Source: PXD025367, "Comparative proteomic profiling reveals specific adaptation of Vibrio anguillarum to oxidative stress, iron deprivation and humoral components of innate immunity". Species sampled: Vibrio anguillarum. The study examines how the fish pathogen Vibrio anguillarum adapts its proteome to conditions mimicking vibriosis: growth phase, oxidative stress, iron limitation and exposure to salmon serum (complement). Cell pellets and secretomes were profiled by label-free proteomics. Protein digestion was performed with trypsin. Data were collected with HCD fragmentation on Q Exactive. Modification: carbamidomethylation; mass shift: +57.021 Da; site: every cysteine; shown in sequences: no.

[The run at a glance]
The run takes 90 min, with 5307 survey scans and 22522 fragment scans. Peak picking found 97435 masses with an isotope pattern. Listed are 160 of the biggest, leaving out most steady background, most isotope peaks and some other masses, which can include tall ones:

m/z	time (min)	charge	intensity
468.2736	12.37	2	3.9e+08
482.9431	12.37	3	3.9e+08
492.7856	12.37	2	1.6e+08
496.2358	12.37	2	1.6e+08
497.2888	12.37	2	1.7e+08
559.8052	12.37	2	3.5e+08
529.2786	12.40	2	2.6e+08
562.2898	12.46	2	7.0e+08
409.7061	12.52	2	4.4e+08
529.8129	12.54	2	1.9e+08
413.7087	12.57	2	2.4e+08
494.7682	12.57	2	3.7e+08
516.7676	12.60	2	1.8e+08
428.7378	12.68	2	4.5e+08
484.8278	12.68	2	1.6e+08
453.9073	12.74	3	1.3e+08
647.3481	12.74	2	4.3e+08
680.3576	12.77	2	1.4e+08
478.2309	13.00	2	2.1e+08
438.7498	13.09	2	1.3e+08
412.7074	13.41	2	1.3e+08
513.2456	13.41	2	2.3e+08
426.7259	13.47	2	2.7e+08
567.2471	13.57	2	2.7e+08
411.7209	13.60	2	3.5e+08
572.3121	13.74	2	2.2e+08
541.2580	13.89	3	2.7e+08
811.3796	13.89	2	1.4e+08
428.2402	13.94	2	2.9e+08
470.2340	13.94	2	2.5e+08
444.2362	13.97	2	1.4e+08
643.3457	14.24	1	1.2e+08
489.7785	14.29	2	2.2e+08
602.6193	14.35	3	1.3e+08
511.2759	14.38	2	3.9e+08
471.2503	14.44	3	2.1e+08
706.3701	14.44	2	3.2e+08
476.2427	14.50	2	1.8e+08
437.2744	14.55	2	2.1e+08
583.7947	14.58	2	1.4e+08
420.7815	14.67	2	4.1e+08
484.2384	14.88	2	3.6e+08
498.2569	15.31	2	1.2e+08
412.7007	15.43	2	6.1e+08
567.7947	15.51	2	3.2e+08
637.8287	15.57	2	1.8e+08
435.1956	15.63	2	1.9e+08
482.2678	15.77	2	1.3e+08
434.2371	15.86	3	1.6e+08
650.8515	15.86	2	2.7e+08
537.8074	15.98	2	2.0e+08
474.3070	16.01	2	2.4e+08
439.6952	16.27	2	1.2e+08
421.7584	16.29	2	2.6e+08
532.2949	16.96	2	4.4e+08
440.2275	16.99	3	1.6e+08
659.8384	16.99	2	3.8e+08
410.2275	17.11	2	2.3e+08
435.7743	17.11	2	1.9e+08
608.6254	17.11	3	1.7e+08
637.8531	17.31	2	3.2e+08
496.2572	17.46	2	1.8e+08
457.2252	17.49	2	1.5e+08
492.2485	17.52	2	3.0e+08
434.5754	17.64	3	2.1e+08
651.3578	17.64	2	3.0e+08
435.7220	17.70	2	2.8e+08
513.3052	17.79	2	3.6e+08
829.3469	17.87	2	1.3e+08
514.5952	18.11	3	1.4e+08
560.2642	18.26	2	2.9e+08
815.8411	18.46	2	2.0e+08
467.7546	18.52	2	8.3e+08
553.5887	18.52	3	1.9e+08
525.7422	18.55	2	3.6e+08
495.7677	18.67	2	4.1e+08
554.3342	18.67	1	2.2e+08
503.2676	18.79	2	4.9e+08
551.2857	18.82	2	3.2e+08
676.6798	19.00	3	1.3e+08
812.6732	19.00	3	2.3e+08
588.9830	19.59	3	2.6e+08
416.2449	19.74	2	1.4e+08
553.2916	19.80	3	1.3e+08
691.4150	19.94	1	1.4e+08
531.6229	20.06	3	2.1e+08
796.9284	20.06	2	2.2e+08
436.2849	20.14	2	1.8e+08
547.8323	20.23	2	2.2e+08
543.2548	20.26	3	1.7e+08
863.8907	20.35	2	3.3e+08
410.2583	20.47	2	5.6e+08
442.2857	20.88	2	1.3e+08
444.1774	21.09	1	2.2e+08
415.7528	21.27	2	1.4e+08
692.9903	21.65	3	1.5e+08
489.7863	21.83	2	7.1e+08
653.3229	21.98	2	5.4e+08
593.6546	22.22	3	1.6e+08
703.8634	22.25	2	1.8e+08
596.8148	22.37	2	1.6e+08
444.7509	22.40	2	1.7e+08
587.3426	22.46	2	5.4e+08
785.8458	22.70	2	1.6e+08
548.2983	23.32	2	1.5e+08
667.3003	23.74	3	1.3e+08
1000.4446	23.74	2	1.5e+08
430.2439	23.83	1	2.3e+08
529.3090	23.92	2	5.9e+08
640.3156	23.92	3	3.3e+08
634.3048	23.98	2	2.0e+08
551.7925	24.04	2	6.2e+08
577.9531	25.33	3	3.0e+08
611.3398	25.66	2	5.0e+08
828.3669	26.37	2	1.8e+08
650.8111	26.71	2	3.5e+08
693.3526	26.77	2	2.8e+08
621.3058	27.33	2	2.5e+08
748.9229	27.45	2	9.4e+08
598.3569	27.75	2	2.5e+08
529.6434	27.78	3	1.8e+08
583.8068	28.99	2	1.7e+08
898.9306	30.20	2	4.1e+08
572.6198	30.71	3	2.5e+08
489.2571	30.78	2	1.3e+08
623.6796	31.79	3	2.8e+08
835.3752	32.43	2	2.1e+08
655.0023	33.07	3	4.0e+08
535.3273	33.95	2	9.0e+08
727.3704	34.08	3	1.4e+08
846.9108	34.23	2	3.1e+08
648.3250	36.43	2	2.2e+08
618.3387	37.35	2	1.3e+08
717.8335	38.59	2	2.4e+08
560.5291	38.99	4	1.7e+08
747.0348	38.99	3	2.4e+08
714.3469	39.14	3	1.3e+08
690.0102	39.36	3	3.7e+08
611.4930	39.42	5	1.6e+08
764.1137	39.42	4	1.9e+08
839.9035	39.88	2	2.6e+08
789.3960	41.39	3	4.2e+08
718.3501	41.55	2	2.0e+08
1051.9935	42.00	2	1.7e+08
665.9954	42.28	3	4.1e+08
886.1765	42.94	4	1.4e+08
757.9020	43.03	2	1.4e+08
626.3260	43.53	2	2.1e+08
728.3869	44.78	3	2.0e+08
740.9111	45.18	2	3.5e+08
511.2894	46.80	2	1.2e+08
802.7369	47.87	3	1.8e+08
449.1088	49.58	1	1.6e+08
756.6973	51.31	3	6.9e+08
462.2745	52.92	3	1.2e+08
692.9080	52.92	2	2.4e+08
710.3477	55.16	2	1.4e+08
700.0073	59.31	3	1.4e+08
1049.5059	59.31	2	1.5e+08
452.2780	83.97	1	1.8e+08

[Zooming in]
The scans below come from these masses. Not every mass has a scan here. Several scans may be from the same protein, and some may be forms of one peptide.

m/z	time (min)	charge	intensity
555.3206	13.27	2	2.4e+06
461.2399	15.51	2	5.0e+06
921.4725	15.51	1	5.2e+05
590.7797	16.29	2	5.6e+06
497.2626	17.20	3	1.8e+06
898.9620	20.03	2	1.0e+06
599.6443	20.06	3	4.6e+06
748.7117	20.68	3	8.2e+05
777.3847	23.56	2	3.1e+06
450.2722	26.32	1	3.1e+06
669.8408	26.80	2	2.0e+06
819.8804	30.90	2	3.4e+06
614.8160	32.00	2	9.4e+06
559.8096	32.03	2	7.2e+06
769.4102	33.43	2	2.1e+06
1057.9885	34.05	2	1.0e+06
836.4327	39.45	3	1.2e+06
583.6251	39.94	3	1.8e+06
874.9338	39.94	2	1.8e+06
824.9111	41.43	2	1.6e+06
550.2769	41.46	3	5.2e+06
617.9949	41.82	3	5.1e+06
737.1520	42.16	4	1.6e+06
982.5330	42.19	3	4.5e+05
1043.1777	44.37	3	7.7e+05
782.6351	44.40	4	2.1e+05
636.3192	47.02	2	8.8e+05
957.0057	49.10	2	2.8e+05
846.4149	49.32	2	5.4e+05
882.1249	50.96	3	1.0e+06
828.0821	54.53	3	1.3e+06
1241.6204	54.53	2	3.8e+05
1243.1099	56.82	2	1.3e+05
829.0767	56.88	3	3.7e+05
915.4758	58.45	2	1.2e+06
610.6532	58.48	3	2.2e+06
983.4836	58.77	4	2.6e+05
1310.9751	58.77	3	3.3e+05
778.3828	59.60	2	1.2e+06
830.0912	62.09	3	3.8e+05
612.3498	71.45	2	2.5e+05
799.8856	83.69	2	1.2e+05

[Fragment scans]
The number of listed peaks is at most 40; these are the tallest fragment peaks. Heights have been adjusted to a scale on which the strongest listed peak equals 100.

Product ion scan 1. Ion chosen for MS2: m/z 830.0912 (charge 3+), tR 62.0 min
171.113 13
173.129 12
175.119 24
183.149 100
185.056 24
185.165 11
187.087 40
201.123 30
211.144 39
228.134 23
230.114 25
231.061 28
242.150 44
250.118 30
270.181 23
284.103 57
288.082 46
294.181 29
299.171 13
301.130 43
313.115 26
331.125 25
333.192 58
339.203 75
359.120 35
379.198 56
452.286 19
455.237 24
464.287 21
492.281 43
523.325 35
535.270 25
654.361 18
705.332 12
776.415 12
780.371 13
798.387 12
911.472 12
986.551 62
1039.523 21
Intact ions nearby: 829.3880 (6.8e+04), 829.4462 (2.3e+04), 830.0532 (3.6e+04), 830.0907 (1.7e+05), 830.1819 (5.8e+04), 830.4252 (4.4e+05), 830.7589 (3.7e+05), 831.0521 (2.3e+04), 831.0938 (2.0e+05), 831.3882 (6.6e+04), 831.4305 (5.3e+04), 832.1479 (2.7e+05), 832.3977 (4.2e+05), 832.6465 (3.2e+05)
Fragment ions:
228.134 int. GIG
242.150 int. AGI
299.171 int. AGIG
333.192 y2
339.203 int. PIQ
379.198 b4-H2O
452.286 int. PIQI
492.281 b5-H2O
523.325 int. PIQIA
535.270 y4
654.361 int. PIQIAM
776.415 y6
780.371 b8-H2O
798.387 b8
911.472 b9
986.551 y8
1039.523 b11
Potential peptides:
1) EPLGICAGIGAWNYPIQIAMWK - low
2) EPLGLCAGIGAWNYPIQIAMWK - low

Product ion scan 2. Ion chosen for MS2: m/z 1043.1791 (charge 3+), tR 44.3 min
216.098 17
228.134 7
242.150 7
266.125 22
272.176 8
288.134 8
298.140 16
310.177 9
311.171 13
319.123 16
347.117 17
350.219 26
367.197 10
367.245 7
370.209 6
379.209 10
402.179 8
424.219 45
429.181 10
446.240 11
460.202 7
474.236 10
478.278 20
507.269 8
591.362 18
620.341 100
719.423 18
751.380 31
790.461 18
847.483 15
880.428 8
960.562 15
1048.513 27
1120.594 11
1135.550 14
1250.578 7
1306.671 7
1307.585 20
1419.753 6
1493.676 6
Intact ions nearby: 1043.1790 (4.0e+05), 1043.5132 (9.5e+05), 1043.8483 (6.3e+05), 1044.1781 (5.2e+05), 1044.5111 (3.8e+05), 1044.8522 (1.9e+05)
Fragment ions:
216.098 int. NT
228.134 int. IN
242.150 int. QL
266.125 int. HQ
288.134 int. TW
298.140 int. PAE
310.177 y2
311.171 int. PVGG
319.123 int. CW-CO
347.117 int. CW
350.219 b3
367.197 y3
370.209 int. QLQ
379.209 int. IHQ
402.179 int. NTW
424.219 y4
429.181 int. PAEM
460.202 int. ICW
474.236 int. PVGGY
478.278 b4
507.269 int. HQLQ
591.362 b5
620.341 y6
719.423 b6
751.380 y7
790.461 b7
847.483 b8
880.428 y8
960.562 b9
1048.513 y10
1120.594 b10
1135.550 y11
1250.578 y12
1306.671 b11
1307.585 y13
1419.753 b12
1493.676 y14
Potential peptides:
1) VIHQLQAGICWINTWGDSPAEMPVGGYK - very high

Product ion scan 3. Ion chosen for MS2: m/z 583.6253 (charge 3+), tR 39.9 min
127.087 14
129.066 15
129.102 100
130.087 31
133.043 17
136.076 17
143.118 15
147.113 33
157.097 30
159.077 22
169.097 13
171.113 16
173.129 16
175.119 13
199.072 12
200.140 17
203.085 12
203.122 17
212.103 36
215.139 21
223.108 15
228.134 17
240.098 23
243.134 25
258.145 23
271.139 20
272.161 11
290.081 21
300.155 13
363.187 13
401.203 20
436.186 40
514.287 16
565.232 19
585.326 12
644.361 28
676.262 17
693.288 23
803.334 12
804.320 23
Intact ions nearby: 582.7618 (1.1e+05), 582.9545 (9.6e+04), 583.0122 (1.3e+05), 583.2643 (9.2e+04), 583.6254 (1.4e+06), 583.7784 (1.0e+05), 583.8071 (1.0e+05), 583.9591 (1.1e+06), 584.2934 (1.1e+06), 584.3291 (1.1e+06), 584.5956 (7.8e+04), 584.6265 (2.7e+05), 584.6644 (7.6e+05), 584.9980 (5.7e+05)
Fragment ions:
129.102 y1-H2O
130.087 y1-NH3
133.043 imm C(cam)
147.113 y1
159.077 b2
258.145 y2-H2O
272.161 b3
300.155 int. GLE
401.203 b4
436.186 y3
514.287 b5
565.232 y4
676.262 y5-NH3
693.288 y5
803.334 y6-H2O
804.320 y6-NH3
Potential peptides:
1) TGLELIAMVQQECEK - very high

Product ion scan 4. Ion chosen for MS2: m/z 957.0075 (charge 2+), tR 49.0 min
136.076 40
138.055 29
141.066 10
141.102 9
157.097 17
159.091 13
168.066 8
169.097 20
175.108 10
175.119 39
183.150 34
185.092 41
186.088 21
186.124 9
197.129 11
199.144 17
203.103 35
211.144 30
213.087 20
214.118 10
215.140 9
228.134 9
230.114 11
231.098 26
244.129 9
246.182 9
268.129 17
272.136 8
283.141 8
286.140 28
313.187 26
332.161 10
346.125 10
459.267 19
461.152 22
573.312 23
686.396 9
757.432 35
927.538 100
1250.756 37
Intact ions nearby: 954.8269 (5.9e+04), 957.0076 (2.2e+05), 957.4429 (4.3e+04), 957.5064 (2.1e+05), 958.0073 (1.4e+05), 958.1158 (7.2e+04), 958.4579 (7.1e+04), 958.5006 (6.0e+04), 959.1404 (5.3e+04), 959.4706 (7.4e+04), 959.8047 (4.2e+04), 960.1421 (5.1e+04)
Fragment ions:
175.108 a2
175.119 y1
183.150 int. PL-CO
185.092 b2-H2O
203.103 b2
211.144 int. PL
213.087 int. DP
228.134 int. LN
231.098 int. TE
272.136 y2-NH3
286.140 b3-H2O
346.125 int. TED
459.267 y4
461.152 int. TEDD
573.312 y5
686.396 y6
757.432 y7
927.538 y9
1250.756 y12
Potential peptides:
1) TTTEDDPLIGLALNGLNR - high

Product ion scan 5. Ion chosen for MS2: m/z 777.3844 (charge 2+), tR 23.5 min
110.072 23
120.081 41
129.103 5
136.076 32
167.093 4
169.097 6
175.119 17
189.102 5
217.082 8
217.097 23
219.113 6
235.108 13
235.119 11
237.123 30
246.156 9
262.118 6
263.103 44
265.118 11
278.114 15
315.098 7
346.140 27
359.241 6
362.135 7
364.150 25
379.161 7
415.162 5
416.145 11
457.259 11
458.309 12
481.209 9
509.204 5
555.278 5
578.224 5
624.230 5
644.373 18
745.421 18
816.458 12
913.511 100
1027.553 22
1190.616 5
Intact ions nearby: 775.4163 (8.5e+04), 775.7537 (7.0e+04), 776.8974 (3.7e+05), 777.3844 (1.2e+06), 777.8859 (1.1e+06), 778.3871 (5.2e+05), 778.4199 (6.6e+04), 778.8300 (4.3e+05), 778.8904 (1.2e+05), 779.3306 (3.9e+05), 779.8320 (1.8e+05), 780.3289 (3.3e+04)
Fragment ions:
120.081 imm F
136.076 imm Y
169.097 int. PA
175.119 y1
217.082 int. DT
235.108 a2
237.123 int. TY-CO
246.156 y2
263.103 b2
265.118 int. TY
278.114 int. YN
346.140 b3-H2O
359.241 y3
364.150 b3
379.161 int. TYN
457.259 y9²⁺
458.309 y4
509.204 b4-H2O
555.278 int. PATGEV
624.230 b5-NH3
644.373 y6
745.421 y7
816.458 y8
913.511 y9
1027.553 y10
1190.616 y11
Potential peptides:
1) FDTYNPATGEVIAR - very high

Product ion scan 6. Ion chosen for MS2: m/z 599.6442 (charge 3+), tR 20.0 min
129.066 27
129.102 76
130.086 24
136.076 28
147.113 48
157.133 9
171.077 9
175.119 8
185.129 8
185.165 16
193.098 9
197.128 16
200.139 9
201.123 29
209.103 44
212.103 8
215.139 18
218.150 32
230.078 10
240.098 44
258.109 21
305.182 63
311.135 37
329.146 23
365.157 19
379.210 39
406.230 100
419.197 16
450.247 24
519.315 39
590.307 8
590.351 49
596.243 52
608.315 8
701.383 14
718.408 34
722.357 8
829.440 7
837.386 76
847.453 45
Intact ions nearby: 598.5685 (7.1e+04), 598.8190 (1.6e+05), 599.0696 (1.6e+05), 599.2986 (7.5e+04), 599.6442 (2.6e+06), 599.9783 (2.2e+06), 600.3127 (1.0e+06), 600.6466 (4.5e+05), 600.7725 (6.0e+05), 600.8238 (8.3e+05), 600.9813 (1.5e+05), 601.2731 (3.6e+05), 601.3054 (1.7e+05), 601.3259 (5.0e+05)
Fragment ions:
129.102 y1-H2O
130.086 y1-NH3
147.113 y1
157.133 int. AI-CO
185.129 int. AI
197.128 int. IT-H2O
200.139 y2-H2O
201.123 y2-NH3
209.103 int. HA
215.139 int. IT
218.150 y2
230.078 int. ND
240.098 int. EQ-H2O
258.109 int. EQ
305.182 y3
311.135 int. EQA-H2O
329.146 int. EQA
379.210 b3
406.230 y4
419.197 b8²⁺
450.247 b4
519.315 y5
590.307 b6-H2O
590.351 y6
608.315 b6
701.383 y7-NH3
718.408 y7
722.357 b7
829.440 y8-H2O
837.386 b8
847.453 y8
Potential peptides:
1) LQHASANDIEQAITSAK - very high

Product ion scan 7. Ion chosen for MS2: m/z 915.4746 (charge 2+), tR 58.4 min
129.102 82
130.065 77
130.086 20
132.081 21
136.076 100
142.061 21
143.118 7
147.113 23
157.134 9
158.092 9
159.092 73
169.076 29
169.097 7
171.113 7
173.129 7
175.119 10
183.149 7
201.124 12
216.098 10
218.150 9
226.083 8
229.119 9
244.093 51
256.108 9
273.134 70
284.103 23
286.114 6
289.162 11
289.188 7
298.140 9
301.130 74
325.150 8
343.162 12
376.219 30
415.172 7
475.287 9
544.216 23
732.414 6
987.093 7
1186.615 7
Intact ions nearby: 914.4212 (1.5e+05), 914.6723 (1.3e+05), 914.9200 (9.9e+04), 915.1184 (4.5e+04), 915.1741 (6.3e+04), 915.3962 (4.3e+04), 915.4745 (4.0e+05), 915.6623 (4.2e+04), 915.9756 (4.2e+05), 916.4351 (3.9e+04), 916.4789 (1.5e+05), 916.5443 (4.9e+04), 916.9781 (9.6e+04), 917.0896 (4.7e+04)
Fragment ions:
129.102 y1-H2O
130.086 y1-NH3
147.113 y1
159.092 imm W
201.124 y2-NH3
216.098 int. TN
218.150 y2
226.083 int. NE-H2O
229.119 int. EV
244.093 int. NE
273.134 a2
284.103 b2-NH3
289.188 y3
301.130 b2
325.150 int. NEV-H2O
343.162 int. NEV
376.219 y4
415.172 b3
475.287 y5
544.216 b4
Potential peptides:
1) NWNEVEAALTNLVSAAK - very high

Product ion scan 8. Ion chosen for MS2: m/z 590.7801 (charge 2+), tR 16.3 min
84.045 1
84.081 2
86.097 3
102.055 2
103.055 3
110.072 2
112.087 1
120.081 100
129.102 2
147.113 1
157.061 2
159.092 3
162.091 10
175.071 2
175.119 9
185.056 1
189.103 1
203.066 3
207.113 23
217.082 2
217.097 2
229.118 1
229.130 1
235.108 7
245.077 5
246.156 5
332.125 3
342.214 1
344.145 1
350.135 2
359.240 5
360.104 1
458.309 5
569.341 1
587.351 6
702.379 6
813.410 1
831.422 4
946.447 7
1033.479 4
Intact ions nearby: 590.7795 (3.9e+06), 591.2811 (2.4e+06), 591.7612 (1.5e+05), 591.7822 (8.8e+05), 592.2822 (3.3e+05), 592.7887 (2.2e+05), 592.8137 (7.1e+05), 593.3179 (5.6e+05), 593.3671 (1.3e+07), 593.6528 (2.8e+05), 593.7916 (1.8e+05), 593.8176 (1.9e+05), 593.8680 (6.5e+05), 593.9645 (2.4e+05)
Fragment ions:
84.045 imm E-H2O
86.097 imm L/I
102.055 imm E
112.087 imm R-NH3
120.081 imm F
175.071 int. SD-CO
175.119 y1
185.056 int. SD-H2O
203.066 int. SD
207.113 a2
217.082 int. DE-CO
217.097 b2-H2O
229.118 int. EV
229.130 y2-NH3
235.108 b2
245.077 int. DE
246.156 y2
332.125 b3-H2O
342.214 y3-NH3
344.145 int. DEV
350.135 b3
359.240 y3
360.104 int. DED
458.309 y4
569.341 y5-H2O
587.351 y5
702.379 y6
813.410 y7-H2O
831.422 y7
946.447 y8
1033.479 y9
Potential peptides:
1) FSDEDEVIAR - very high

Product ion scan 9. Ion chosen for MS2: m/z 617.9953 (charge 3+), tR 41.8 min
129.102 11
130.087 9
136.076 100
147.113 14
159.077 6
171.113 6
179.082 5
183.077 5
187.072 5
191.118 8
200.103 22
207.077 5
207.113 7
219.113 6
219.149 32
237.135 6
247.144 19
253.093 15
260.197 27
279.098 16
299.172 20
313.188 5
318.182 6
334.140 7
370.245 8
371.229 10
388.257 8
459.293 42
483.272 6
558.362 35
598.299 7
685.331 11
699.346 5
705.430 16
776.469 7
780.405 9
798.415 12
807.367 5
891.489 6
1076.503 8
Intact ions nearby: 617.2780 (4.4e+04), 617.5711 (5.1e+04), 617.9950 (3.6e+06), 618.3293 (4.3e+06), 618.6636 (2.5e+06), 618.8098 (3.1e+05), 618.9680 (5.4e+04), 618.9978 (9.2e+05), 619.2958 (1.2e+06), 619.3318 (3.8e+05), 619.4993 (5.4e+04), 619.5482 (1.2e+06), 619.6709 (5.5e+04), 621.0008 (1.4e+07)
Fragment ions:
129.102 y1-H2O
130.087 y1-NH3
136.076 imm Y
147.113 y1
159.077 int. DA-CO
171.113 int. VA
187.072 int. DA
191.118 int. AF-CO
200.103 int. AQ
219.113 int. AF
219.149 a2
237.135 int. VH
247.144 b2
253.093 int. HD
260.197 y2
279.098 int. YD
299.172 int. VAQ
313.188 int. AQL
318.182 int. AFV
334.140 int. DAF
370.245 y3-H2O
371.229 y3-NH3
388.257 y3
459.293 y4
483.272 b4
558.362 y5
598.299 b5
685.331 b6
705.430 y6
776.469 y7
780.405 b7-H2O
798.415 b7
891.489 y8
1076.503 b9
Potential peptides:
1) VFVHDSLYDAFVAQLK - very high

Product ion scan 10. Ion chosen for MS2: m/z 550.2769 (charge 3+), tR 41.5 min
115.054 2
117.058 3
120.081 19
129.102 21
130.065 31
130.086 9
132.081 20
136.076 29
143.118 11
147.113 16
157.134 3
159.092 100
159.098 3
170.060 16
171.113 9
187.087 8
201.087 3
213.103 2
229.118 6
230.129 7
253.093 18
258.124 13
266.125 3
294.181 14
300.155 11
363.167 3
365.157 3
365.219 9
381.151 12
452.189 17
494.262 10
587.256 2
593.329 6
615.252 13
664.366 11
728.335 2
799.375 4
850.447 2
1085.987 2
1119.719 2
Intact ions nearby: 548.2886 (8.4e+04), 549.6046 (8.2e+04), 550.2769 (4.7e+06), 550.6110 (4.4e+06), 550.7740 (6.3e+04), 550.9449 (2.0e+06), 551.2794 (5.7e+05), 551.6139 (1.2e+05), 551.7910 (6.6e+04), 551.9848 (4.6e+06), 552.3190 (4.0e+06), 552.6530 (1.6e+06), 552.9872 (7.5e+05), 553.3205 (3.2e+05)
Fragment ions:
120.081 imm F
129.102 y1-H2O
130.086 y1-NH3
136.076 imm Y
143.118 int. AV-CO
147.113 y1
159.092 imm W
171.113 int. AV
201.087 int. EA
229.118 int. VE
230.129 int. AW-CO
253.093 b2
258.124 int. AW
266.125 int. HQ
294.181 y2
300.155 int. AVE
363.167 int. QAY
365.219 y3
381.151 b3
452.189 b4
494.262 y4
587.256 a5
593.329 y5
615.252 b5
664.366 y6
728.335 b6
799.375 b7
850.447 y7
Potential peptides:
1) DHQAYLAWAVEAFK - very high

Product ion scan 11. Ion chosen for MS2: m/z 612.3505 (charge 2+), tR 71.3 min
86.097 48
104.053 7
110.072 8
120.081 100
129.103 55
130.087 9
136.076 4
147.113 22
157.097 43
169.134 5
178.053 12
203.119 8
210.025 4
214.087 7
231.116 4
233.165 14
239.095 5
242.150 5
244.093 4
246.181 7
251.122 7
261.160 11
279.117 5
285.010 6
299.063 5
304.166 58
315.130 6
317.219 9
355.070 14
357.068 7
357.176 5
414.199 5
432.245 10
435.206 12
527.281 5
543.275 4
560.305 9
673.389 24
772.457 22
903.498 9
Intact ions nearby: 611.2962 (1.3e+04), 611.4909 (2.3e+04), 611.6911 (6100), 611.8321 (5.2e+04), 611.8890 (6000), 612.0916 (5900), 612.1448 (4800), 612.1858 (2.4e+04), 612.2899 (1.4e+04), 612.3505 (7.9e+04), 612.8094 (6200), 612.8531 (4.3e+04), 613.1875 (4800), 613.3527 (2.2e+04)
Fragment ions: no ion series assigned
Potential peptides: unidentified

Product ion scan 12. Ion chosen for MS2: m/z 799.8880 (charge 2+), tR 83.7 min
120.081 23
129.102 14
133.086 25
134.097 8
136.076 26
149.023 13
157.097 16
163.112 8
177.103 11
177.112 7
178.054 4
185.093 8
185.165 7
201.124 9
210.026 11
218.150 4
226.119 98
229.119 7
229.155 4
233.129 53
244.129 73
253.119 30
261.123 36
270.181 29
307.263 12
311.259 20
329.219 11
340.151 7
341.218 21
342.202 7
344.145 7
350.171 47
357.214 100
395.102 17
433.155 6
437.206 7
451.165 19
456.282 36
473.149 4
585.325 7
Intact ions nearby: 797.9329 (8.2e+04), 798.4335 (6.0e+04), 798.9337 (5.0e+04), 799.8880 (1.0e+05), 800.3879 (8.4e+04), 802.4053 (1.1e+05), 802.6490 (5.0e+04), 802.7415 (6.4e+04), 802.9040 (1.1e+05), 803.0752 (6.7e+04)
Fragment ions:
120.081 imm F
136.076 imm Y
157.097 int. SP-CO
185.093 int. SP
201.124 int. VE-CO
226.119 b2-H2O
229.119 int. VE
233.129 int. PY-CO
244.129 b2
253.119 y2
261.123 int. PY
329.219 a3
342.202 int. LVE
344.145 int. LDD
350.171 y3
357.214 b3
437.206 y4
456.282 b4
585.325 b5
Potential peptides:
1) [+43.0058]-SILVELDDFSSPYA - high

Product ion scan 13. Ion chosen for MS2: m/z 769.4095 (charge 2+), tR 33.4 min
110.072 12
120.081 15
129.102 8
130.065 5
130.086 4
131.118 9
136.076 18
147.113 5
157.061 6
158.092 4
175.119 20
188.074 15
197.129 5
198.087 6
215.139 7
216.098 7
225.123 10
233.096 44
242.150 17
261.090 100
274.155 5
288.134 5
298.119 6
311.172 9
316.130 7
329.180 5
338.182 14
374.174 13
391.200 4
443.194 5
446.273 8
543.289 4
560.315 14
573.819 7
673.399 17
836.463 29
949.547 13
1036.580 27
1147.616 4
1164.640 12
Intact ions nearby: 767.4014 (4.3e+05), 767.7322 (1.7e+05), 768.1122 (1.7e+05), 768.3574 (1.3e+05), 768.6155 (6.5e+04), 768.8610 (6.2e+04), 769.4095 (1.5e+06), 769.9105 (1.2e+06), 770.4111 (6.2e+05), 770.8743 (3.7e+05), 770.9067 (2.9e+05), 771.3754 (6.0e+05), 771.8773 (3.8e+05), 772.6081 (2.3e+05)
Fragment ions:
136.076 imm Y
158.092 y1-NH3
175.119 y1
197.129 int. TL-H2O
198.087 int. QS-H2O
215.139 int. TL
216.098 int. QS
233.096 a2
242.150 int. IQ
261.090 b2
311.172 int. IQS-H2O
329.180 int. IQS
374.174 b3
391.200 int. YIN
446.273 y4
543.289 y5-NH3
560.315 y5
573.819 y10-H2O²⁺
673.399 y6
836.463 y7
949.547 y8
1036.580 y9
1147.616 y10-NH3
1164.640 y10
Potential peptides:
1) MEIQSLYINGTLR - very high

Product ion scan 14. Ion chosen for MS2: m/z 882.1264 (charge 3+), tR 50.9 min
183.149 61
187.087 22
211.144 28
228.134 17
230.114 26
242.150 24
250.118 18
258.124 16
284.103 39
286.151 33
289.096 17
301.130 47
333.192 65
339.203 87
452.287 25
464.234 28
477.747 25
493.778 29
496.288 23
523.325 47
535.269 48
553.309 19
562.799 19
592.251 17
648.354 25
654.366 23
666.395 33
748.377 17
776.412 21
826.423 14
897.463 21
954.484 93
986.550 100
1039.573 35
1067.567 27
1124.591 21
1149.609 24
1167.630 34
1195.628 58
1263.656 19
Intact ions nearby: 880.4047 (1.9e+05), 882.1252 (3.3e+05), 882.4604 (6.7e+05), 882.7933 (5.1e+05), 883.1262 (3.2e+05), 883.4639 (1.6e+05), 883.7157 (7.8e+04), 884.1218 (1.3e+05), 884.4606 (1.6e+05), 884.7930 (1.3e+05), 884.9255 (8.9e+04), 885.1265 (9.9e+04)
Fragment ions:
183.149 int. PL-CO
211.144 int. PL
228.134 int. GIG
242.150 int. IQ
258.124 int. AW
286.151 b2
289.096 int. CAG
301.130 int. WN
333.192 y2
339.203 int. PIQ
452.287 int. PIQI
464.234 y3
477.747 b9²⁺
493.778 y8²⁺
496.288 b4
523.325 int. PIQIA
535.269 y4
553.309 b5
562.799 b11²⁺
648.354 y5
654.366 int. PIQIAM
666.395 b6
748.377 b14²⁺
776.412 y6
826.423 b7
897.463 b8
954.484 b9
986.550 y8
1039.573 a10
1067.567 b10
1124.591 b11
1149.609 y9
1167.630 a12
1195.628 b12
1263.656 y10
Potential peptides:
1) REPLGICAGIGAWNYPIQIAMWK - low
2) REPLGLCAGIGAWNYPIQIAMWK - low

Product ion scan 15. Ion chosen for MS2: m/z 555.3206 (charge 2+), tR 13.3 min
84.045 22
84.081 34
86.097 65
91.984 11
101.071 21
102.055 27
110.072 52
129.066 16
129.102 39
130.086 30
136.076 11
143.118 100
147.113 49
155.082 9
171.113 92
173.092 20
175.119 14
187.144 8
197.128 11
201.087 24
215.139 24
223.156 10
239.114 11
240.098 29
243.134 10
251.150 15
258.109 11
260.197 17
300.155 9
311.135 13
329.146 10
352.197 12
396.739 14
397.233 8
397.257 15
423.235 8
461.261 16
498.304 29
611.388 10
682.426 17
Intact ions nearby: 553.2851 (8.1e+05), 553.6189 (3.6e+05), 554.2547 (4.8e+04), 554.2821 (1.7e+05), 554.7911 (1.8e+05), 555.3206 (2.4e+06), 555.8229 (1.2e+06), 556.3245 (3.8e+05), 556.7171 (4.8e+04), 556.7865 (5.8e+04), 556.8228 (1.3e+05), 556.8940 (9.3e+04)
Fragment ions:
84.045 imm E-H2O
84.081 imm K-NH3
86.097 imm L/I
101.071 imm Q
102.055 imm E
110.072 imm H
129.102 y1-H2O
130.086 y1-NH3
143.118 a2
147.113 y1
171.113 b2
173.092 int. AE-CO
187.144 int. LT-CO
197.128 int. LT-H2O
201.087 int. AE
215.139 int. LT
223.156 int. HI-CO
239.114 int. TH
240.098 int. EQ-H2O
251.150 int. HI
258.109 int. EQ
260.197 y2
300.155 b3
311.135 int. AEQ-H2O
329.146 int. AEQ
352.197 int. LTH
396.739 y7-H2O²⁺
397.233 y7-NH3²⁺
397.257 y3
423.235 int. ALTH
461.261 y8-H2O²⁺
498.304 y4
611.388 y5
682.426 y6
Potential peptides:
1) VAEQALTHIK - very high

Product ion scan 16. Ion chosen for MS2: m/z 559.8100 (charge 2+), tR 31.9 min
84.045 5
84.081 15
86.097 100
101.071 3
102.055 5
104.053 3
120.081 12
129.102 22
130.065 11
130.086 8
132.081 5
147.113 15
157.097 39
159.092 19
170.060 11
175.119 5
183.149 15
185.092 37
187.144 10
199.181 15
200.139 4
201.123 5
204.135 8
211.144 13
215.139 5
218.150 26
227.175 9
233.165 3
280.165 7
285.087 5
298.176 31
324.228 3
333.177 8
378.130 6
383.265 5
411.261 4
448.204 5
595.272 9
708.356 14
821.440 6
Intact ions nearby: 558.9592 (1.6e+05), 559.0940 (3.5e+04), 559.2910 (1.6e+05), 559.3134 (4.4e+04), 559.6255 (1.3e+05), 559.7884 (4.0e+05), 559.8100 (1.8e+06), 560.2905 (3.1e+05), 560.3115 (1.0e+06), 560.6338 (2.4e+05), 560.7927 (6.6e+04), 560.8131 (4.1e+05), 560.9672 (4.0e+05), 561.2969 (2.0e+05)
Fragment ions:
84.081 imm K-NH3
86.097 imm L/I
120.081 imm F
129.102 y1-H2O
130.086 y1-NH3
147.113 y1
157.097 a2
183.149 int. PL-CO
185.092 b2
199.181 int. LI-CO
200.139 y2-H2O
201.123 y2-NH3
211.144 int. PL
218.150 y2
227.175 int. LI
280.165 b3-H2O
298.176 b3
324.228 int. PLI
333.177 y3
378.130 int. FDD
383.265 a4
411.261 b4
448.204 y4
595.272 y5
708.356 y6
821.440 y7
Potential peptides:
1) SPLIIFDDAK - very high

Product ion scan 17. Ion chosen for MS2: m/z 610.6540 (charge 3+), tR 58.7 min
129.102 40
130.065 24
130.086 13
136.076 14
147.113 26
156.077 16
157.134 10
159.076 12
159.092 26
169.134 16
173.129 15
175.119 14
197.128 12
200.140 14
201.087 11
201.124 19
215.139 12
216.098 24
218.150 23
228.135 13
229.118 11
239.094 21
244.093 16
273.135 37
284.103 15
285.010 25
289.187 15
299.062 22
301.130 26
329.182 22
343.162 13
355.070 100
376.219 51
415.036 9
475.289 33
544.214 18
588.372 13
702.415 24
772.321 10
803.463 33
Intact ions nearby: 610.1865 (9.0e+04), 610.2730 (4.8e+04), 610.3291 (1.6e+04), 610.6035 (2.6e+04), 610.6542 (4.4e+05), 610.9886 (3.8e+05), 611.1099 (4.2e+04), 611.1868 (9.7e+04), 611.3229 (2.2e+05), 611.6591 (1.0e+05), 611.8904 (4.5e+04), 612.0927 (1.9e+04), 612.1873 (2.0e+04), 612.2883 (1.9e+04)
The same neutral mass as scan 7, at another charge and at about the same time. Shared peaks include that scan's b2, b4, y1, y2, y3, y4 and y5.
Fragment ions:
129.102 y1-H2O
130.086 y1-NH3
147.113 y1
159.076 int. SA
159.092 imm W
197.128 int. LT-H2O
200.140 y2-H2O
201.087 int. EA
201.124 y2-NH3
215.139 int. LT
216.098 int. TN
218.150 y2
228.135 int. NL
229.118 int. EV
244.093 int. NE
273.135 a2
284.103 b2-NH3
289.187 y3
301.130 b2
329.182 int. LTN
343.162 int. NEV
376.219 y4
475.289 y5
544.214 b4
588.372 y6
702.415 y7
772.321 b6
803.463 y8
Potential peptides:
1) NWNEVEAALTNLVSAAK - very high

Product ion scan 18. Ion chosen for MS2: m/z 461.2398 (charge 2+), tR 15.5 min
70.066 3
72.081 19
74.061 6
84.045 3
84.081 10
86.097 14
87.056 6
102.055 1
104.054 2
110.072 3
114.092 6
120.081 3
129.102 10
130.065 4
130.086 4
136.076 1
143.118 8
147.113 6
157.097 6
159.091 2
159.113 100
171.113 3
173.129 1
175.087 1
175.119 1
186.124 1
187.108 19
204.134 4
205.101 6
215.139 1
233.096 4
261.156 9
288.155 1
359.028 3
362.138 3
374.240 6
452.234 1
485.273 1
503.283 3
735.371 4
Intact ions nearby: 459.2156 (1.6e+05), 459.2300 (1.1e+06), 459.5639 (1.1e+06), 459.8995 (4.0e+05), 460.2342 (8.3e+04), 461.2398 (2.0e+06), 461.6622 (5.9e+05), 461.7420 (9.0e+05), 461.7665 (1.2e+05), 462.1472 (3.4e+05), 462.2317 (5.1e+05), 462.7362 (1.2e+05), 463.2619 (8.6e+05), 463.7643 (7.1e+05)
Fragment ions:
72.081 imm V
74.061 imm T
84.045 imm E-H2O
84.081 imm K-NH3
86.097 imm L/I
102.055 imm E
104.054 imm M
129.102 y1-H2O
130.086 y1-NH3
143.118 int. LG-CO
147.113 y1
159.113 a2
171.113 int. LG
186.124 y2-H2O
187.108 b2
204.134 y2
205.101 int. TM-CO
233.096 int. TM
261.156 y3
288.155 b3
362.138 int. TME
374.240 y4
452.234 precursor-H2O²⁺
485.273 y5-H2O
503.283 y5
735.371 y7
Potential peptides:
1) SVTMELGGK - very high

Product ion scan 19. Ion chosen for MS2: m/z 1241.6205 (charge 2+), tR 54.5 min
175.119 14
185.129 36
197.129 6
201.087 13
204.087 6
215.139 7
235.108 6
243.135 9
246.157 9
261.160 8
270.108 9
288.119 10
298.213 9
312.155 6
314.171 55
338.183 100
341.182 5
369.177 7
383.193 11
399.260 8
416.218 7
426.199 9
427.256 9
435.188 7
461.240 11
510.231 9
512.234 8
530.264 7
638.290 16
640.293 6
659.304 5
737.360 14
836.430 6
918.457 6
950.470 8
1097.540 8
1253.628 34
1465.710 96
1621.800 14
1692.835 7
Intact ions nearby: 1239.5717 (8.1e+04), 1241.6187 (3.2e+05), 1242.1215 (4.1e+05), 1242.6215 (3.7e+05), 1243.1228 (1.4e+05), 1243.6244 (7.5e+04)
Fragment ions:
175.119 y1
185.129 b2
197.129 int. VP
201.087 int. AE
215.139 int. EI-CO
235.108 int. FS
243.135 int. EI
261.160 int. IF
270.108 int. PDG
288.119 int. SEA
312.155 int. VPD
314.171 b3
338.183 y2
369.177 int. GVPD
399.260 a4
427.256 b4
435.188 int. FSEA
461.240 int. AEIF
510.231 y4
638.290 y5
737.360 y6
836.430 y7
918.457 b9
950.470 y8
1097.540 y9
1253.628 y11
1465.710 y13
1621.800 y15
1692.835 y16
Potential peptides:
1) LAEIFSEAGVPDGVFNVVQGDYR - very high

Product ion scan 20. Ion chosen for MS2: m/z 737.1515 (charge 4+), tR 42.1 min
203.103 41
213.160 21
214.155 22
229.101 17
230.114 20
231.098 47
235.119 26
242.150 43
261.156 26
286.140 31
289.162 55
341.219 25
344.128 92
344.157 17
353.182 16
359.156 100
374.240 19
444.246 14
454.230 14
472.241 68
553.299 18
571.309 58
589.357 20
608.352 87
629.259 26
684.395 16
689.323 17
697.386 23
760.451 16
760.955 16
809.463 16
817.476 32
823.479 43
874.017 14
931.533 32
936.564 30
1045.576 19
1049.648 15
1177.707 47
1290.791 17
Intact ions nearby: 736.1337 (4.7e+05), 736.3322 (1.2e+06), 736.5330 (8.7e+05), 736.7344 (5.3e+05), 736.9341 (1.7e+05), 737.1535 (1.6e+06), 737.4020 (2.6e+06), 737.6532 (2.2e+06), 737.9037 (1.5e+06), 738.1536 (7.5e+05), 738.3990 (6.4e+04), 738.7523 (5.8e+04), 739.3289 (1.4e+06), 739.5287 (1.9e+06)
Fragment ions:
203.103 a2
213.160 int. LV
214.155 int. QL-CO
229.101 int. PM
230.114 int. TQ
231.098 b2
235.119 int. PH
242.150 int. QL
261.156 y2
286.140 int. IGD
341.219 int. QLV
344.128 int. DPM
344.157 int. NTQ
359.156 b3
374.240 y3
444.246 a4
454.230 b4-H2O
472.241 b4
553.299 b5-H2O
571.309 b5
589.357 y11²⁺
608.352 y5
684.395 b6
697.386 y19³⁺
760.451 y14²⁺
760.955 y14²⁺ 13C
817.476 y15²⁺
823.479 y7
874.017 y16²⁺
931.533 y17²⁺
936.564 y8
1045.576 y19²⁺
1049.648 y9
1177.707 y11
1290.791 y12
Potential peptides:
1) TEQLVIGDPMDINTQIGALISKPHLNK - very high

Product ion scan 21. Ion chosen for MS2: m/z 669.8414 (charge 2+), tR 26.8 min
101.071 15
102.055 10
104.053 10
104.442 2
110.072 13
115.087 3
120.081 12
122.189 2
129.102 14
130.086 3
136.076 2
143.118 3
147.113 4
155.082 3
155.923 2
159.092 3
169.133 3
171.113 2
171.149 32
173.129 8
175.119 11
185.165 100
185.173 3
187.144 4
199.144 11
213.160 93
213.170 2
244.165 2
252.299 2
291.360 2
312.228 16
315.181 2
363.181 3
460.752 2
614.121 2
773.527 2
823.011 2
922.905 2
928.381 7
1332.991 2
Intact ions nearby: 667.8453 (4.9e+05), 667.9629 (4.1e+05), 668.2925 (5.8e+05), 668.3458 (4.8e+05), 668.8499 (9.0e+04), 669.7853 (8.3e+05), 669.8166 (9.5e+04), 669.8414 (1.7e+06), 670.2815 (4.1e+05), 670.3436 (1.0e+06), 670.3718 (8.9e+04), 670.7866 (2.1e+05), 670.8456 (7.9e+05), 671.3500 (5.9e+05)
Fragment ions:
102.055 imm E
104.053 imm M
120.081 imm F
171.149 int. VV-CO
175.119 y1
185.165 a2
199.144 int. VV
213.160 b2
312.228 b3
363.181 y3
928.381 y8
Potential peptides:
1) VIVVSDSFEGMR - low

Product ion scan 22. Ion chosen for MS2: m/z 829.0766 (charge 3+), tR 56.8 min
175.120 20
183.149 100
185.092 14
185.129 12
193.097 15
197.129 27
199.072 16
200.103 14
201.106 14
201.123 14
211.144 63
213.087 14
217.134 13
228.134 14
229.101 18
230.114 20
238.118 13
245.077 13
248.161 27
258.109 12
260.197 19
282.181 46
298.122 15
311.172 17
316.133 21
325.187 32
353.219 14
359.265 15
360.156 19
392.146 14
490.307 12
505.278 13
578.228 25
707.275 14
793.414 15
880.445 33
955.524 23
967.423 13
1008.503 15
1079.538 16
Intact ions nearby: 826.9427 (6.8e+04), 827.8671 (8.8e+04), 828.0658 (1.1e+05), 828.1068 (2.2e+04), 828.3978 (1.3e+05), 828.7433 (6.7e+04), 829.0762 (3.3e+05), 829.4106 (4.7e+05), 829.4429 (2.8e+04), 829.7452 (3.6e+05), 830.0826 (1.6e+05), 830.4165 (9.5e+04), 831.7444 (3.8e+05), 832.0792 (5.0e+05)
Fragment ions:
228.134 a3
238.118 b3-H2O
260.197 y2
359.265 y3
490.307 y4
793.414 y7
880.445 y8
1008.503 y9
1079.538 y10
Potential peptides:
1) ASPMSFDEFLPLAAQSSSEMVIK - high

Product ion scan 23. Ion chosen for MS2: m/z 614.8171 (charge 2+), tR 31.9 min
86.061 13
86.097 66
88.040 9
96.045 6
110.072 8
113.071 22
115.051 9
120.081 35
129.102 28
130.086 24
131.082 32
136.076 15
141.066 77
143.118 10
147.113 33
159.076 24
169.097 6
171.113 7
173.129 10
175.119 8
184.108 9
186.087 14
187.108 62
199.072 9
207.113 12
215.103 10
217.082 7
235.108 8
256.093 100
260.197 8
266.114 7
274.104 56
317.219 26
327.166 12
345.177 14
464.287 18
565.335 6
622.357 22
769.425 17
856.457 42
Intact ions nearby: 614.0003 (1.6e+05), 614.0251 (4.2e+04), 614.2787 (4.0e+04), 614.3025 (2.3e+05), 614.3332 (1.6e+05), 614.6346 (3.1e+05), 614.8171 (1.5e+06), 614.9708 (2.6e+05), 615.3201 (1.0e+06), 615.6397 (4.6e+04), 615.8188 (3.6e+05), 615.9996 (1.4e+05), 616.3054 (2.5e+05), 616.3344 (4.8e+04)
Fragment ions:
86.097 imm L/I
88.040 imm D
120.081 imm F
129.102 y1-H2O
130.086 y1-NH3
131.082 a2
141.066 b2-H2O
143.118 int. GL-CO
147.113 y1
159.076 b2
169.097 int. VS-H2O
171.113 int. GL
187.108 int. VS
199.072 int. TD-H2O
207.113 int. SF-CO
215.103 int. DV
217.082 int. TD
235.108 int. SF
256.093 b3-H2O
260.197 y2
274.104 b3
317.219 y3
464.287 y4
565.335 y5
622.357 y6
769.425 y7
856.457 y8
Potential peptides:
1) GTDVSFGTFGLK - very high

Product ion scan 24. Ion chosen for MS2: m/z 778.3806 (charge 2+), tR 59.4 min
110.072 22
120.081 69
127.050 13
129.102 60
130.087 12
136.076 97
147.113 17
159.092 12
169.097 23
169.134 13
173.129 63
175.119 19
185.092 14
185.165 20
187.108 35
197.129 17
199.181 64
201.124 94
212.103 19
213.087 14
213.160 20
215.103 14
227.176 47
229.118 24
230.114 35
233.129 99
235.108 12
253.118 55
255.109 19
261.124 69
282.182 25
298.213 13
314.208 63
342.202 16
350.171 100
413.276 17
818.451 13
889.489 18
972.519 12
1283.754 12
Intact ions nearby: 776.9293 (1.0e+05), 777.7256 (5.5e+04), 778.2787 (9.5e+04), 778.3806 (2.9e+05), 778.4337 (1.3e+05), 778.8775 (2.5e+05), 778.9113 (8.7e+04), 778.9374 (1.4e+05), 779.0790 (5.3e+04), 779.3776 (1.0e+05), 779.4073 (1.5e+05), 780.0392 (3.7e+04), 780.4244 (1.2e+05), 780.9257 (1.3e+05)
Against scan 12, the neutral mass is about 43.01 Da lighter. Shared peaks include that scan's y2 and y3. Shifted by that mass: that scan's b3 to 314.208, b4 to 413.276.
Fragment ions:
120.081 imm F
136.076 imm Y
173.129 a2
185.092 int. SP
185.165 int. LV-CO
199.181 int. IL-CO
201.124 b2
213.160 int. LV
227.176 int. IL
229.118 int. VE
233.129 int. PY-CO
235.108 y2-H2O
253.118 y2
261.124 int. PY
314.208 b3
342.202 int. LVE
350.171 y3
413.276 b4
Potential peptides:
1) SILVELDDFSSPYA - high

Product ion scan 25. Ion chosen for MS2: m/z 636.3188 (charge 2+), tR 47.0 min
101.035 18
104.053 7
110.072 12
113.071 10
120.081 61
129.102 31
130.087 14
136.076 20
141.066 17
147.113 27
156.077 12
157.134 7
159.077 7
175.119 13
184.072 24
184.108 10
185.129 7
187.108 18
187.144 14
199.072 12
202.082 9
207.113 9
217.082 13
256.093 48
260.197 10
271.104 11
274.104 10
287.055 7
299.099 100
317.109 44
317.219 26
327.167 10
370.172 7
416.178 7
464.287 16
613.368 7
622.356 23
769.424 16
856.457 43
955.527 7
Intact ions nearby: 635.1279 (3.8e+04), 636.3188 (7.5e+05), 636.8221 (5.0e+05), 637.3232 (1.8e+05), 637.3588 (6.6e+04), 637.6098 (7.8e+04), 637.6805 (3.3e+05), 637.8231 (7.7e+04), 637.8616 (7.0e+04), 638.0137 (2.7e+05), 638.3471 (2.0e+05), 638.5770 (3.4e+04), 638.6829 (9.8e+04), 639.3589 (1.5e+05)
Relative to scan 23, this peptide measures about 43.00 Da heavier. The peaks in common include scan 23's y1, y2, y3, y4, y6, y7 and y8. Moved by the same mass: that scan's b2 to 202.082, b3 to 317.109.
Fragment ions:
101.035 b1
120.081 imm F
129.102 y1-H2O
130.087 y1-NH3
141.066 int. GT-H2O
147.113 y1
159.077 int. GT
184.072 b2-H2O
187.108 int. VS
199.072 int. TD-H2O
202.082 b2
217.082 int. TD
260.197 y2
299.099 b3-H2O
317.109 b3
317.219 y3
416.178 b4
464.287 y4
622.356 y6
769.424 y7
856.457 y8
955.527 y9
Potential peptides:
1) [+43.0058]-GTDVSFGTFGLK - high

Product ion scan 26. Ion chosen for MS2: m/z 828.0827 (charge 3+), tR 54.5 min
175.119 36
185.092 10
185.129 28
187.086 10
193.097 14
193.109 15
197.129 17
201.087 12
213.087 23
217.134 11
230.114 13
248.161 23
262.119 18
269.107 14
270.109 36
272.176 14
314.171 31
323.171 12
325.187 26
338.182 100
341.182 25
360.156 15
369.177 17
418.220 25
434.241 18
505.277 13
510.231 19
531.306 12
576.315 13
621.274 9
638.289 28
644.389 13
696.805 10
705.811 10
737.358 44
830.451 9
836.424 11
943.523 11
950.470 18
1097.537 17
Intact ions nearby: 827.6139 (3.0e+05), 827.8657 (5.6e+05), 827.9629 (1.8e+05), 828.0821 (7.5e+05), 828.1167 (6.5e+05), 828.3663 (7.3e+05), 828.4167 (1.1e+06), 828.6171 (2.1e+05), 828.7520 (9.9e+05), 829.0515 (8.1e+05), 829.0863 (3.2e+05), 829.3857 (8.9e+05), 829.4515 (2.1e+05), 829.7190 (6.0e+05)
The same neutral mass as scan 19, in a different charge state and at about the same time. The peaks in common include scan 19's y1, y2, y4, y5, y6, y7, y8 and y9.
Fragment ions:
175.119 y1
185.092 int. PD-CO
185.129 b2
197.129 int. VP
201.087 int. AE
213.087 int. PD
262.119 int. FN
270.109 int. PDG
314.171 b3
325.187 int. AGVP
338.182 y2
369.177 int. GVPD
510.231 y4
638.289 y5
737.358 y6
836.424 y7
950.470 y8
1097.537 y9
Potential peptides:
1) LAEIFSEAGVPDGVFNVVQGDYR - high

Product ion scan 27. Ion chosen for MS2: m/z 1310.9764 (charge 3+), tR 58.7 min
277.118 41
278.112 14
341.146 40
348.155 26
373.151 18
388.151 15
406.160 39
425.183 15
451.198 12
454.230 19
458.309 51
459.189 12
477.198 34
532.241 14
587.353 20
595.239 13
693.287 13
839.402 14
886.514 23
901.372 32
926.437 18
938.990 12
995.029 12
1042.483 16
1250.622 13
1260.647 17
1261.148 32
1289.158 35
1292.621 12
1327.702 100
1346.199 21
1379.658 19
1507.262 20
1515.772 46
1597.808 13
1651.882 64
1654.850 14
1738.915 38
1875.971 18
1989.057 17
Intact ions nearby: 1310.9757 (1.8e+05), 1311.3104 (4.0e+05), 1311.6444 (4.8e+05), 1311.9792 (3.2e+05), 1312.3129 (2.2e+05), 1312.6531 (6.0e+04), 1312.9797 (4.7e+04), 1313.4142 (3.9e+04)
Fragment ions:
277.118 int. FE
278.112 int. NY
341.146 int. PNE
348.155 b3
388.151 int. FEE-H2O
406.160 int. FEE
425.183 int. FNY
454.230 int. PNEI
458.309 y4
459.189 b4-H2O
477.198 b4
532.241 int. PGVYD
587.353 y5
886.514 y7
901.372 b7
995.029 y17²⁺
1260.647 y22²⁺
1261.148 y22²⁺ 13C
1289.158 y23²⁺
1327.702 y11
1507.262 y27-NH3²⁺
1515.772 y27²⁺
1651.882 y14
1738.915 y15
1875.971 y16
1989.057 y17
Potential peptides:
1) AFEEFNYPNEIGPGVYDIHSPNIPSQEWIEGLLR - high

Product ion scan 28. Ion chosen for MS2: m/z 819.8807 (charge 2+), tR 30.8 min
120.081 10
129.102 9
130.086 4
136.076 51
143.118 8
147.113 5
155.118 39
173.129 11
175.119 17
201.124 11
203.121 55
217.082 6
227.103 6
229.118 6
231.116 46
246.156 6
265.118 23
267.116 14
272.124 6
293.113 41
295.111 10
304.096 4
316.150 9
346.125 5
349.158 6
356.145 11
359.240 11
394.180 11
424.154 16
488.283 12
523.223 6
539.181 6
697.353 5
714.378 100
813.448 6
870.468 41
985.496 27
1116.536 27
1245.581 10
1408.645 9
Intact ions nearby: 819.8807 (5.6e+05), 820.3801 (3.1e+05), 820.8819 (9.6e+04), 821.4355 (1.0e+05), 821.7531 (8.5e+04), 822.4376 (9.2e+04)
Fragment ions:
136.076 imm Y
175.119 y1
203.121 a2
227.103 int. PE
231.116 b2
246.156 y2
265.118 int. YE-CO
267.116 int. MY-CO
272.124 int. DGV
293.113 int. YE
295.111 int. MY
304.096 int. MDG
356.145 int. PEE
359.240 y3
394.180 b3
424.154 int. MYE
488.283 y4
523.223 b4
539.181 int. YEMD
697.353 y6-NH3
714.378 y6
813.448 y7
870.468 y8
985.496 y9
1116.536 y10
1245.581 y11
1408.645 y12
Potential peptides:
1) VMYEMDGVPEELAR - very high

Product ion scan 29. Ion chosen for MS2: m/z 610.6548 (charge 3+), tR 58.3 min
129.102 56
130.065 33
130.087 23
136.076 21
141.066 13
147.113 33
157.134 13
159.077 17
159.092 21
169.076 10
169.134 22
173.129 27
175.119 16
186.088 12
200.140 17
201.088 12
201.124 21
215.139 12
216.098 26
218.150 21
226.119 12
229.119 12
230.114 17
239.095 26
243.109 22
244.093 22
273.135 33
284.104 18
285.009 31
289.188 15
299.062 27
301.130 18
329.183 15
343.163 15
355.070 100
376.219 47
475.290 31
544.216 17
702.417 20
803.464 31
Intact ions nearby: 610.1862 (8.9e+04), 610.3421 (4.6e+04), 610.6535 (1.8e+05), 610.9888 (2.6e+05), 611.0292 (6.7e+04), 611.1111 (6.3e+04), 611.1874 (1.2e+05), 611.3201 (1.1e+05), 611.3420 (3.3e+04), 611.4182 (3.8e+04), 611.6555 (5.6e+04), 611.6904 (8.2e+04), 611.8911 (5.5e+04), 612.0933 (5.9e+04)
The same precursor as scan 17 and at about the same time. Recurring here: that scan's b4, y1, y2, y3, y4, y5, y7 and y8.
Fragment ions:
129.102 y1-H2O
130.087 y1-NH3
147.113 y1
159.092 imm W
200.140 y2-H2O
201.124 y2-NH3
218.150 y2
230.114 int. SAA
273.135 a2
284.104 b2-NH3
289.188 y3
301.130 b2
329.183 int. LTN
343.163 int. NEV
376.219 y4
475.290 y5
544.216 b4
702.417 y7
803.464 y8
Potential peptides:
1) NWNEVEAALTNLVSAAK - very high

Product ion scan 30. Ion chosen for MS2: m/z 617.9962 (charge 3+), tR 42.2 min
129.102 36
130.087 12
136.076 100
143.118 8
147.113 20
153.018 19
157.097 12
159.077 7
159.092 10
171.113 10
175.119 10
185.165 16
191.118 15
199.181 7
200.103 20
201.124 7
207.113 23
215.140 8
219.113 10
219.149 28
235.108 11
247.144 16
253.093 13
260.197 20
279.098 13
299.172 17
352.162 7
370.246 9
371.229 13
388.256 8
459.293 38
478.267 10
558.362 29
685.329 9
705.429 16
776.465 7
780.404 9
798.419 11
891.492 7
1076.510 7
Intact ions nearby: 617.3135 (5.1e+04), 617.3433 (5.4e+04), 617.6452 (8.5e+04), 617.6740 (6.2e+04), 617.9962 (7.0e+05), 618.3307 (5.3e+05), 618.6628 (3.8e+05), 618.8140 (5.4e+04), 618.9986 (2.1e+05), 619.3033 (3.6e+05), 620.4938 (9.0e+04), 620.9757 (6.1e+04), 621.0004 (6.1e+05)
Same precursor as scan 9 and at about the same time. The peaks in common include scan 9's y1, y2, y3, y4, y5, y6, y7 and y8.
Fragment ions:
129.102 y1-H2O
130.087 y1-NH3
136.076 imm Y
143.118 int. VA-CO
147.113 y1
171.113 int. VA
191.118 int. AF-CO
200.103 int. AQ
201.124 int. SL
219.113 int. AF
219.149 a2
247.144 b2
253.093 int. HD
260.197 y2
279.098 int. YD
299.172 int. VAQ
352.162 int. VHD
370.246 y3-H2O
371.229 y3-NH3
388.256 y3
459.293 y4
558.362 y5
685.329 b6
705.429 y6
776.465 y7
780.404 b7-H2O
798.419 b7
891.492 y8
1076.510 b9
Potential peptides:
1) VFVHDSLYDAFVAQLK - very high

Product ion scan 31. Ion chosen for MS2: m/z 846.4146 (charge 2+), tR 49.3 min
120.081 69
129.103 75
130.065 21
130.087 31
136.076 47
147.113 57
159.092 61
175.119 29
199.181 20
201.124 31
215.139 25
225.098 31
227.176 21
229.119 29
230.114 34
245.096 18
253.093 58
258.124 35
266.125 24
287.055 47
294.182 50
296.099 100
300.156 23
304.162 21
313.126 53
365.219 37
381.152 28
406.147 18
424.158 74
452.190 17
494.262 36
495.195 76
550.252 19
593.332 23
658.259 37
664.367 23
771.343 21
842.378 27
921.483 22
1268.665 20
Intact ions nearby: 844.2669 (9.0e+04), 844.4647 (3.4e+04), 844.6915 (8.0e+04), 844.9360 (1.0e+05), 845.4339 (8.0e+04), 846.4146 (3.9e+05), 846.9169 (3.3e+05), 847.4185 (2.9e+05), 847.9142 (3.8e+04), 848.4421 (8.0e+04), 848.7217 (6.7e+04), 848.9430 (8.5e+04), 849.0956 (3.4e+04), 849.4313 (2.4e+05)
Compared with scan 10, the neutral mass is about 43.01 Da heavier. Recurring here: that scan's y1, y2, y3, y4, y5 and y6. Moved by the same mass: scan 10's b2 to 296.099, b3 to 424.158, b4 to 495.195, b5 to 658.259, b6 to 771.343.
Fragment ions:
120.081 imm F
129.103 y1-H2O
130.087 y1-NH3
136.076 imm Y
147.113 y1
159.092 imm W
201.124 int. VE-CO
229.119 int. VE
258.124 int. AW
266.125 int. HQ
294.182 y2
296.099 b2
300.156 int. AVE
365.219 y3
406.147 b3-H2O
424.158 b3
494.262 y4
495.195 b4
550.252 b9²⁺
593.332 y5
658.259 b5
664.367 y6
771.343 b6
842.378 b7
921.483 y8
1268.665 y11
Potential peptides:
1) [+43.0058]-DHQAYLAWAVEAFK - low

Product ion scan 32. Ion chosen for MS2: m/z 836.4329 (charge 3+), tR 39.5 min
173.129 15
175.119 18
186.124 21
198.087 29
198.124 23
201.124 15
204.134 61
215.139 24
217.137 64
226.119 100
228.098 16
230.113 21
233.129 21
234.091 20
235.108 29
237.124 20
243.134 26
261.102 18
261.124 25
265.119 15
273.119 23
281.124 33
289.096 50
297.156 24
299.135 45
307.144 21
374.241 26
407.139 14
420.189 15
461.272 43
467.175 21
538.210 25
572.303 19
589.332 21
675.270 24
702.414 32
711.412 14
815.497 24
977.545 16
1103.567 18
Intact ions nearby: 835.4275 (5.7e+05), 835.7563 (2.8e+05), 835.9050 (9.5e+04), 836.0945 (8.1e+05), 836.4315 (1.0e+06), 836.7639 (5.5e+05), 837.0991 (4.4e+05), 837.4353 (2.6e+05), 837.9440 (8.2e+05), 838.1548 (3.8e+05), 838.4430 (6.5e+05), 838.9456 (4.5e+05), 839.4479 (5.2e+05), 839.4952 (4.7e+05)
Fragment ions:
186.124 y2-H2O
204.134 y2
261.102 a3
273.119 int. SGQ
289.096 b3
374.241 y4
420.189 int. FSGQ
461.272 y5
572.303 y6-NH3
589.332 y6
702.414 y7
711.412 y14²⁺
815.497 y8
977.545 y19²⁺
Potential peptides:
1) AGCTYFSGQIHGVDVVLLQSGIGK at M+1 - high

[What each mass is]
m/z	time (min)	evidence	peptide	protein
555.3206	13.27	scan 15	VAEQALTHIK	mtnN
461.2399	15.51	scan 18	SVTMELGGK	betB
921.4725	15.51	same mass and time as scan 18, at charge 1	SVTMELGGK	betB
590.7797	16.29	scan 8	FSDEDEVIAR	betB
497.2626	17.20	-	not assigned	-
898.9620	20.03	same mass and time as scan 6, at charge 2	LQHASANDIEQAITSAK	betB
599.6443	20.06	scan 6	LQHASANDIEQAITSAK	betB
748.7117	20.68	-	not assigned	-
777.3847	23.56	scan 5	FDTYNPATGEVIAR	betB
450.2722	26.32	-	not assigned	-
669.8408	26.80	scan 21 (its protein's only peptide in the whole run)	VIVVSDSFEGMR (only a guess)	DNA-binding transcriptional regulator BolA (A0A241P5P3), if the peptide is right (rests on one peptide)
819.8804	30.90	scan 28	VMYEMDGVPEELAR	rplP
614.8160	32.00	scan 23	GTDVSFGTFGLK	rplP
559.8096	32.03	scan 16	SPLIIFDDAK	betB
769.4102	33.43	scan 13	MEIQSLYINGTLR	betB
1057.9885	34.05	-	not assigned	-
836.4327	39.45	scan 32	AGCTYFSGQIHGVDVVLLQSGIGK at M+1	mtnN
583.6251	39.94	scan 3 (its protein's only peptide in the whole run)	TGLELIAMVQQECEK	cyaY (rests on one peptide)
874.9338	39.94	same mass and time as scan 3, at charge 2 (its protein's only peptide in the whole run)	TGLELIAMVQQECEK	cyaY (rests on one peptide)
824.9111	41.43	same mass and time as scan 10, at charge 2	DHQAYLAWAVEAFK	metE
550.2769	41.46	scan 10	DHQAYLAWAVEAFK	metE
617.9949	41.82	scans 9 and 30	VFVHDSLYDAFVAQLK	betB
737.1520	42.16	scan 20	TEQLVIGDPMDINTQIGALISKPHLNK	betB
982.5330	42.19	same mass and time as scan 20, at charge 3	TEQLVIGDPMDINTQIGALISKPHLNK	betB
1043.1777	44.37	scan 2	VIHQLQAGICWINTWGDSPAEMPVGGYK	betB
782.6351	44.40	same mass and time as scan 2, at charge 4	VIHQLQAGICWINTWGDSPAEMPVGGYK	betB
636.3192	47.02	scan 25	[+43.0058]-GTDVSFGTFGLK	rplP
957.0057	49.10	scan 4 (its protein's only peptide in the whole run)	TTTEDDPLIGLALNGLNR	cdd (rests on one peptide)
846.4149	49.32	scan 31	[+43.0058]-DHQAYLAWAVEAFK (uncertain)	metE, if the peptide is right
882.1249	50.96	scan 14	REPLGICAGIGAWNYPIQIAMWK (I or L uncertain)	betB
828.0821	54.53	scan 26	LAEIFSEAGVPDGVFNVVQGDYR	betB
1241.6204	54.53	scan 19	LAEIFSEAGVPDGVFNVVQGDYR	betB
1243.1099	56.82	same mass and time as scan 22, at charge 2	ASPMSFDEFLPLAAQSSSEMVIK	mtnN
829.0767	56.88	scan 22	ASPMSFDEFLPLAAQSSSEMVIK	mtnN
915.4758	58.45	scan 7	NWNEVEAALTNLVSAAK	metE
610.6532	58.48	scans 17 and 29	NWNEVEAALTNLVSAAK	metE
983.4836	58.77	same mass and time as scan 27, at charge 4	AFEEFNYPNEIGPGVYDIHSPNIPSQEWIEGLLR	metE
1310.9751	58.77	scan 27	AFEEFNYPNEIGPGVYDIHSPNIPSQEWIEGLLR	metE
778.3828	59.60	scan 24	SILVELDDFSSPYA	betB
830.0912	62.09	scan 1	EPLGICAGIGAWNYPIQIAMWK (I or L uncertain)	betB
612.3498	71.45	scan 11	not assigned	-
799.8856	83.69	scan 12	[+43.0058]-SILVELDDFSSPYA	betB

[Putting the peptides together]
- Scans 1, 2, 5, 6, 8, 9, 12, 13, 14, 16, 18, 19, 20, 24, 26 and 30: 13 peptides of Betaine aldehyde dehydrogenase (betB, A0A077T7X1). These scans cover residues 1-13, 21-51, 137-159, 185-207, 243-261, 287-302, 305-331, 393-402, 425-452 and 473-486 of its 486 residues.
- Scans 7, 10, 17, 27 and 29: 3 peptides of 5-methyltetrahydropteroyltriglutamate--homocysteine methyltransferase (metE, A0AAW4ASB1). These scans cover residues 618-631, 681-714 and 737-753 of its 764 residues. Scan 31 may belong here too.
- Scans 15, 22 and 32: 3 peptides of 5'-methylthioadenosine/S-adenosylhomocysteine nucleosidase (mtnN, A0AAW4BCH4). These scans cover residues 29-52, 128-137 and 203-225 of its 231 residues.
- Scans 23, 25 and 28: 2 peptides of Large ribosomal subunit protein uL16 (rplP, A0A191W6I3). These scans cover residues 23-34 and 101-114 of its 136 residues.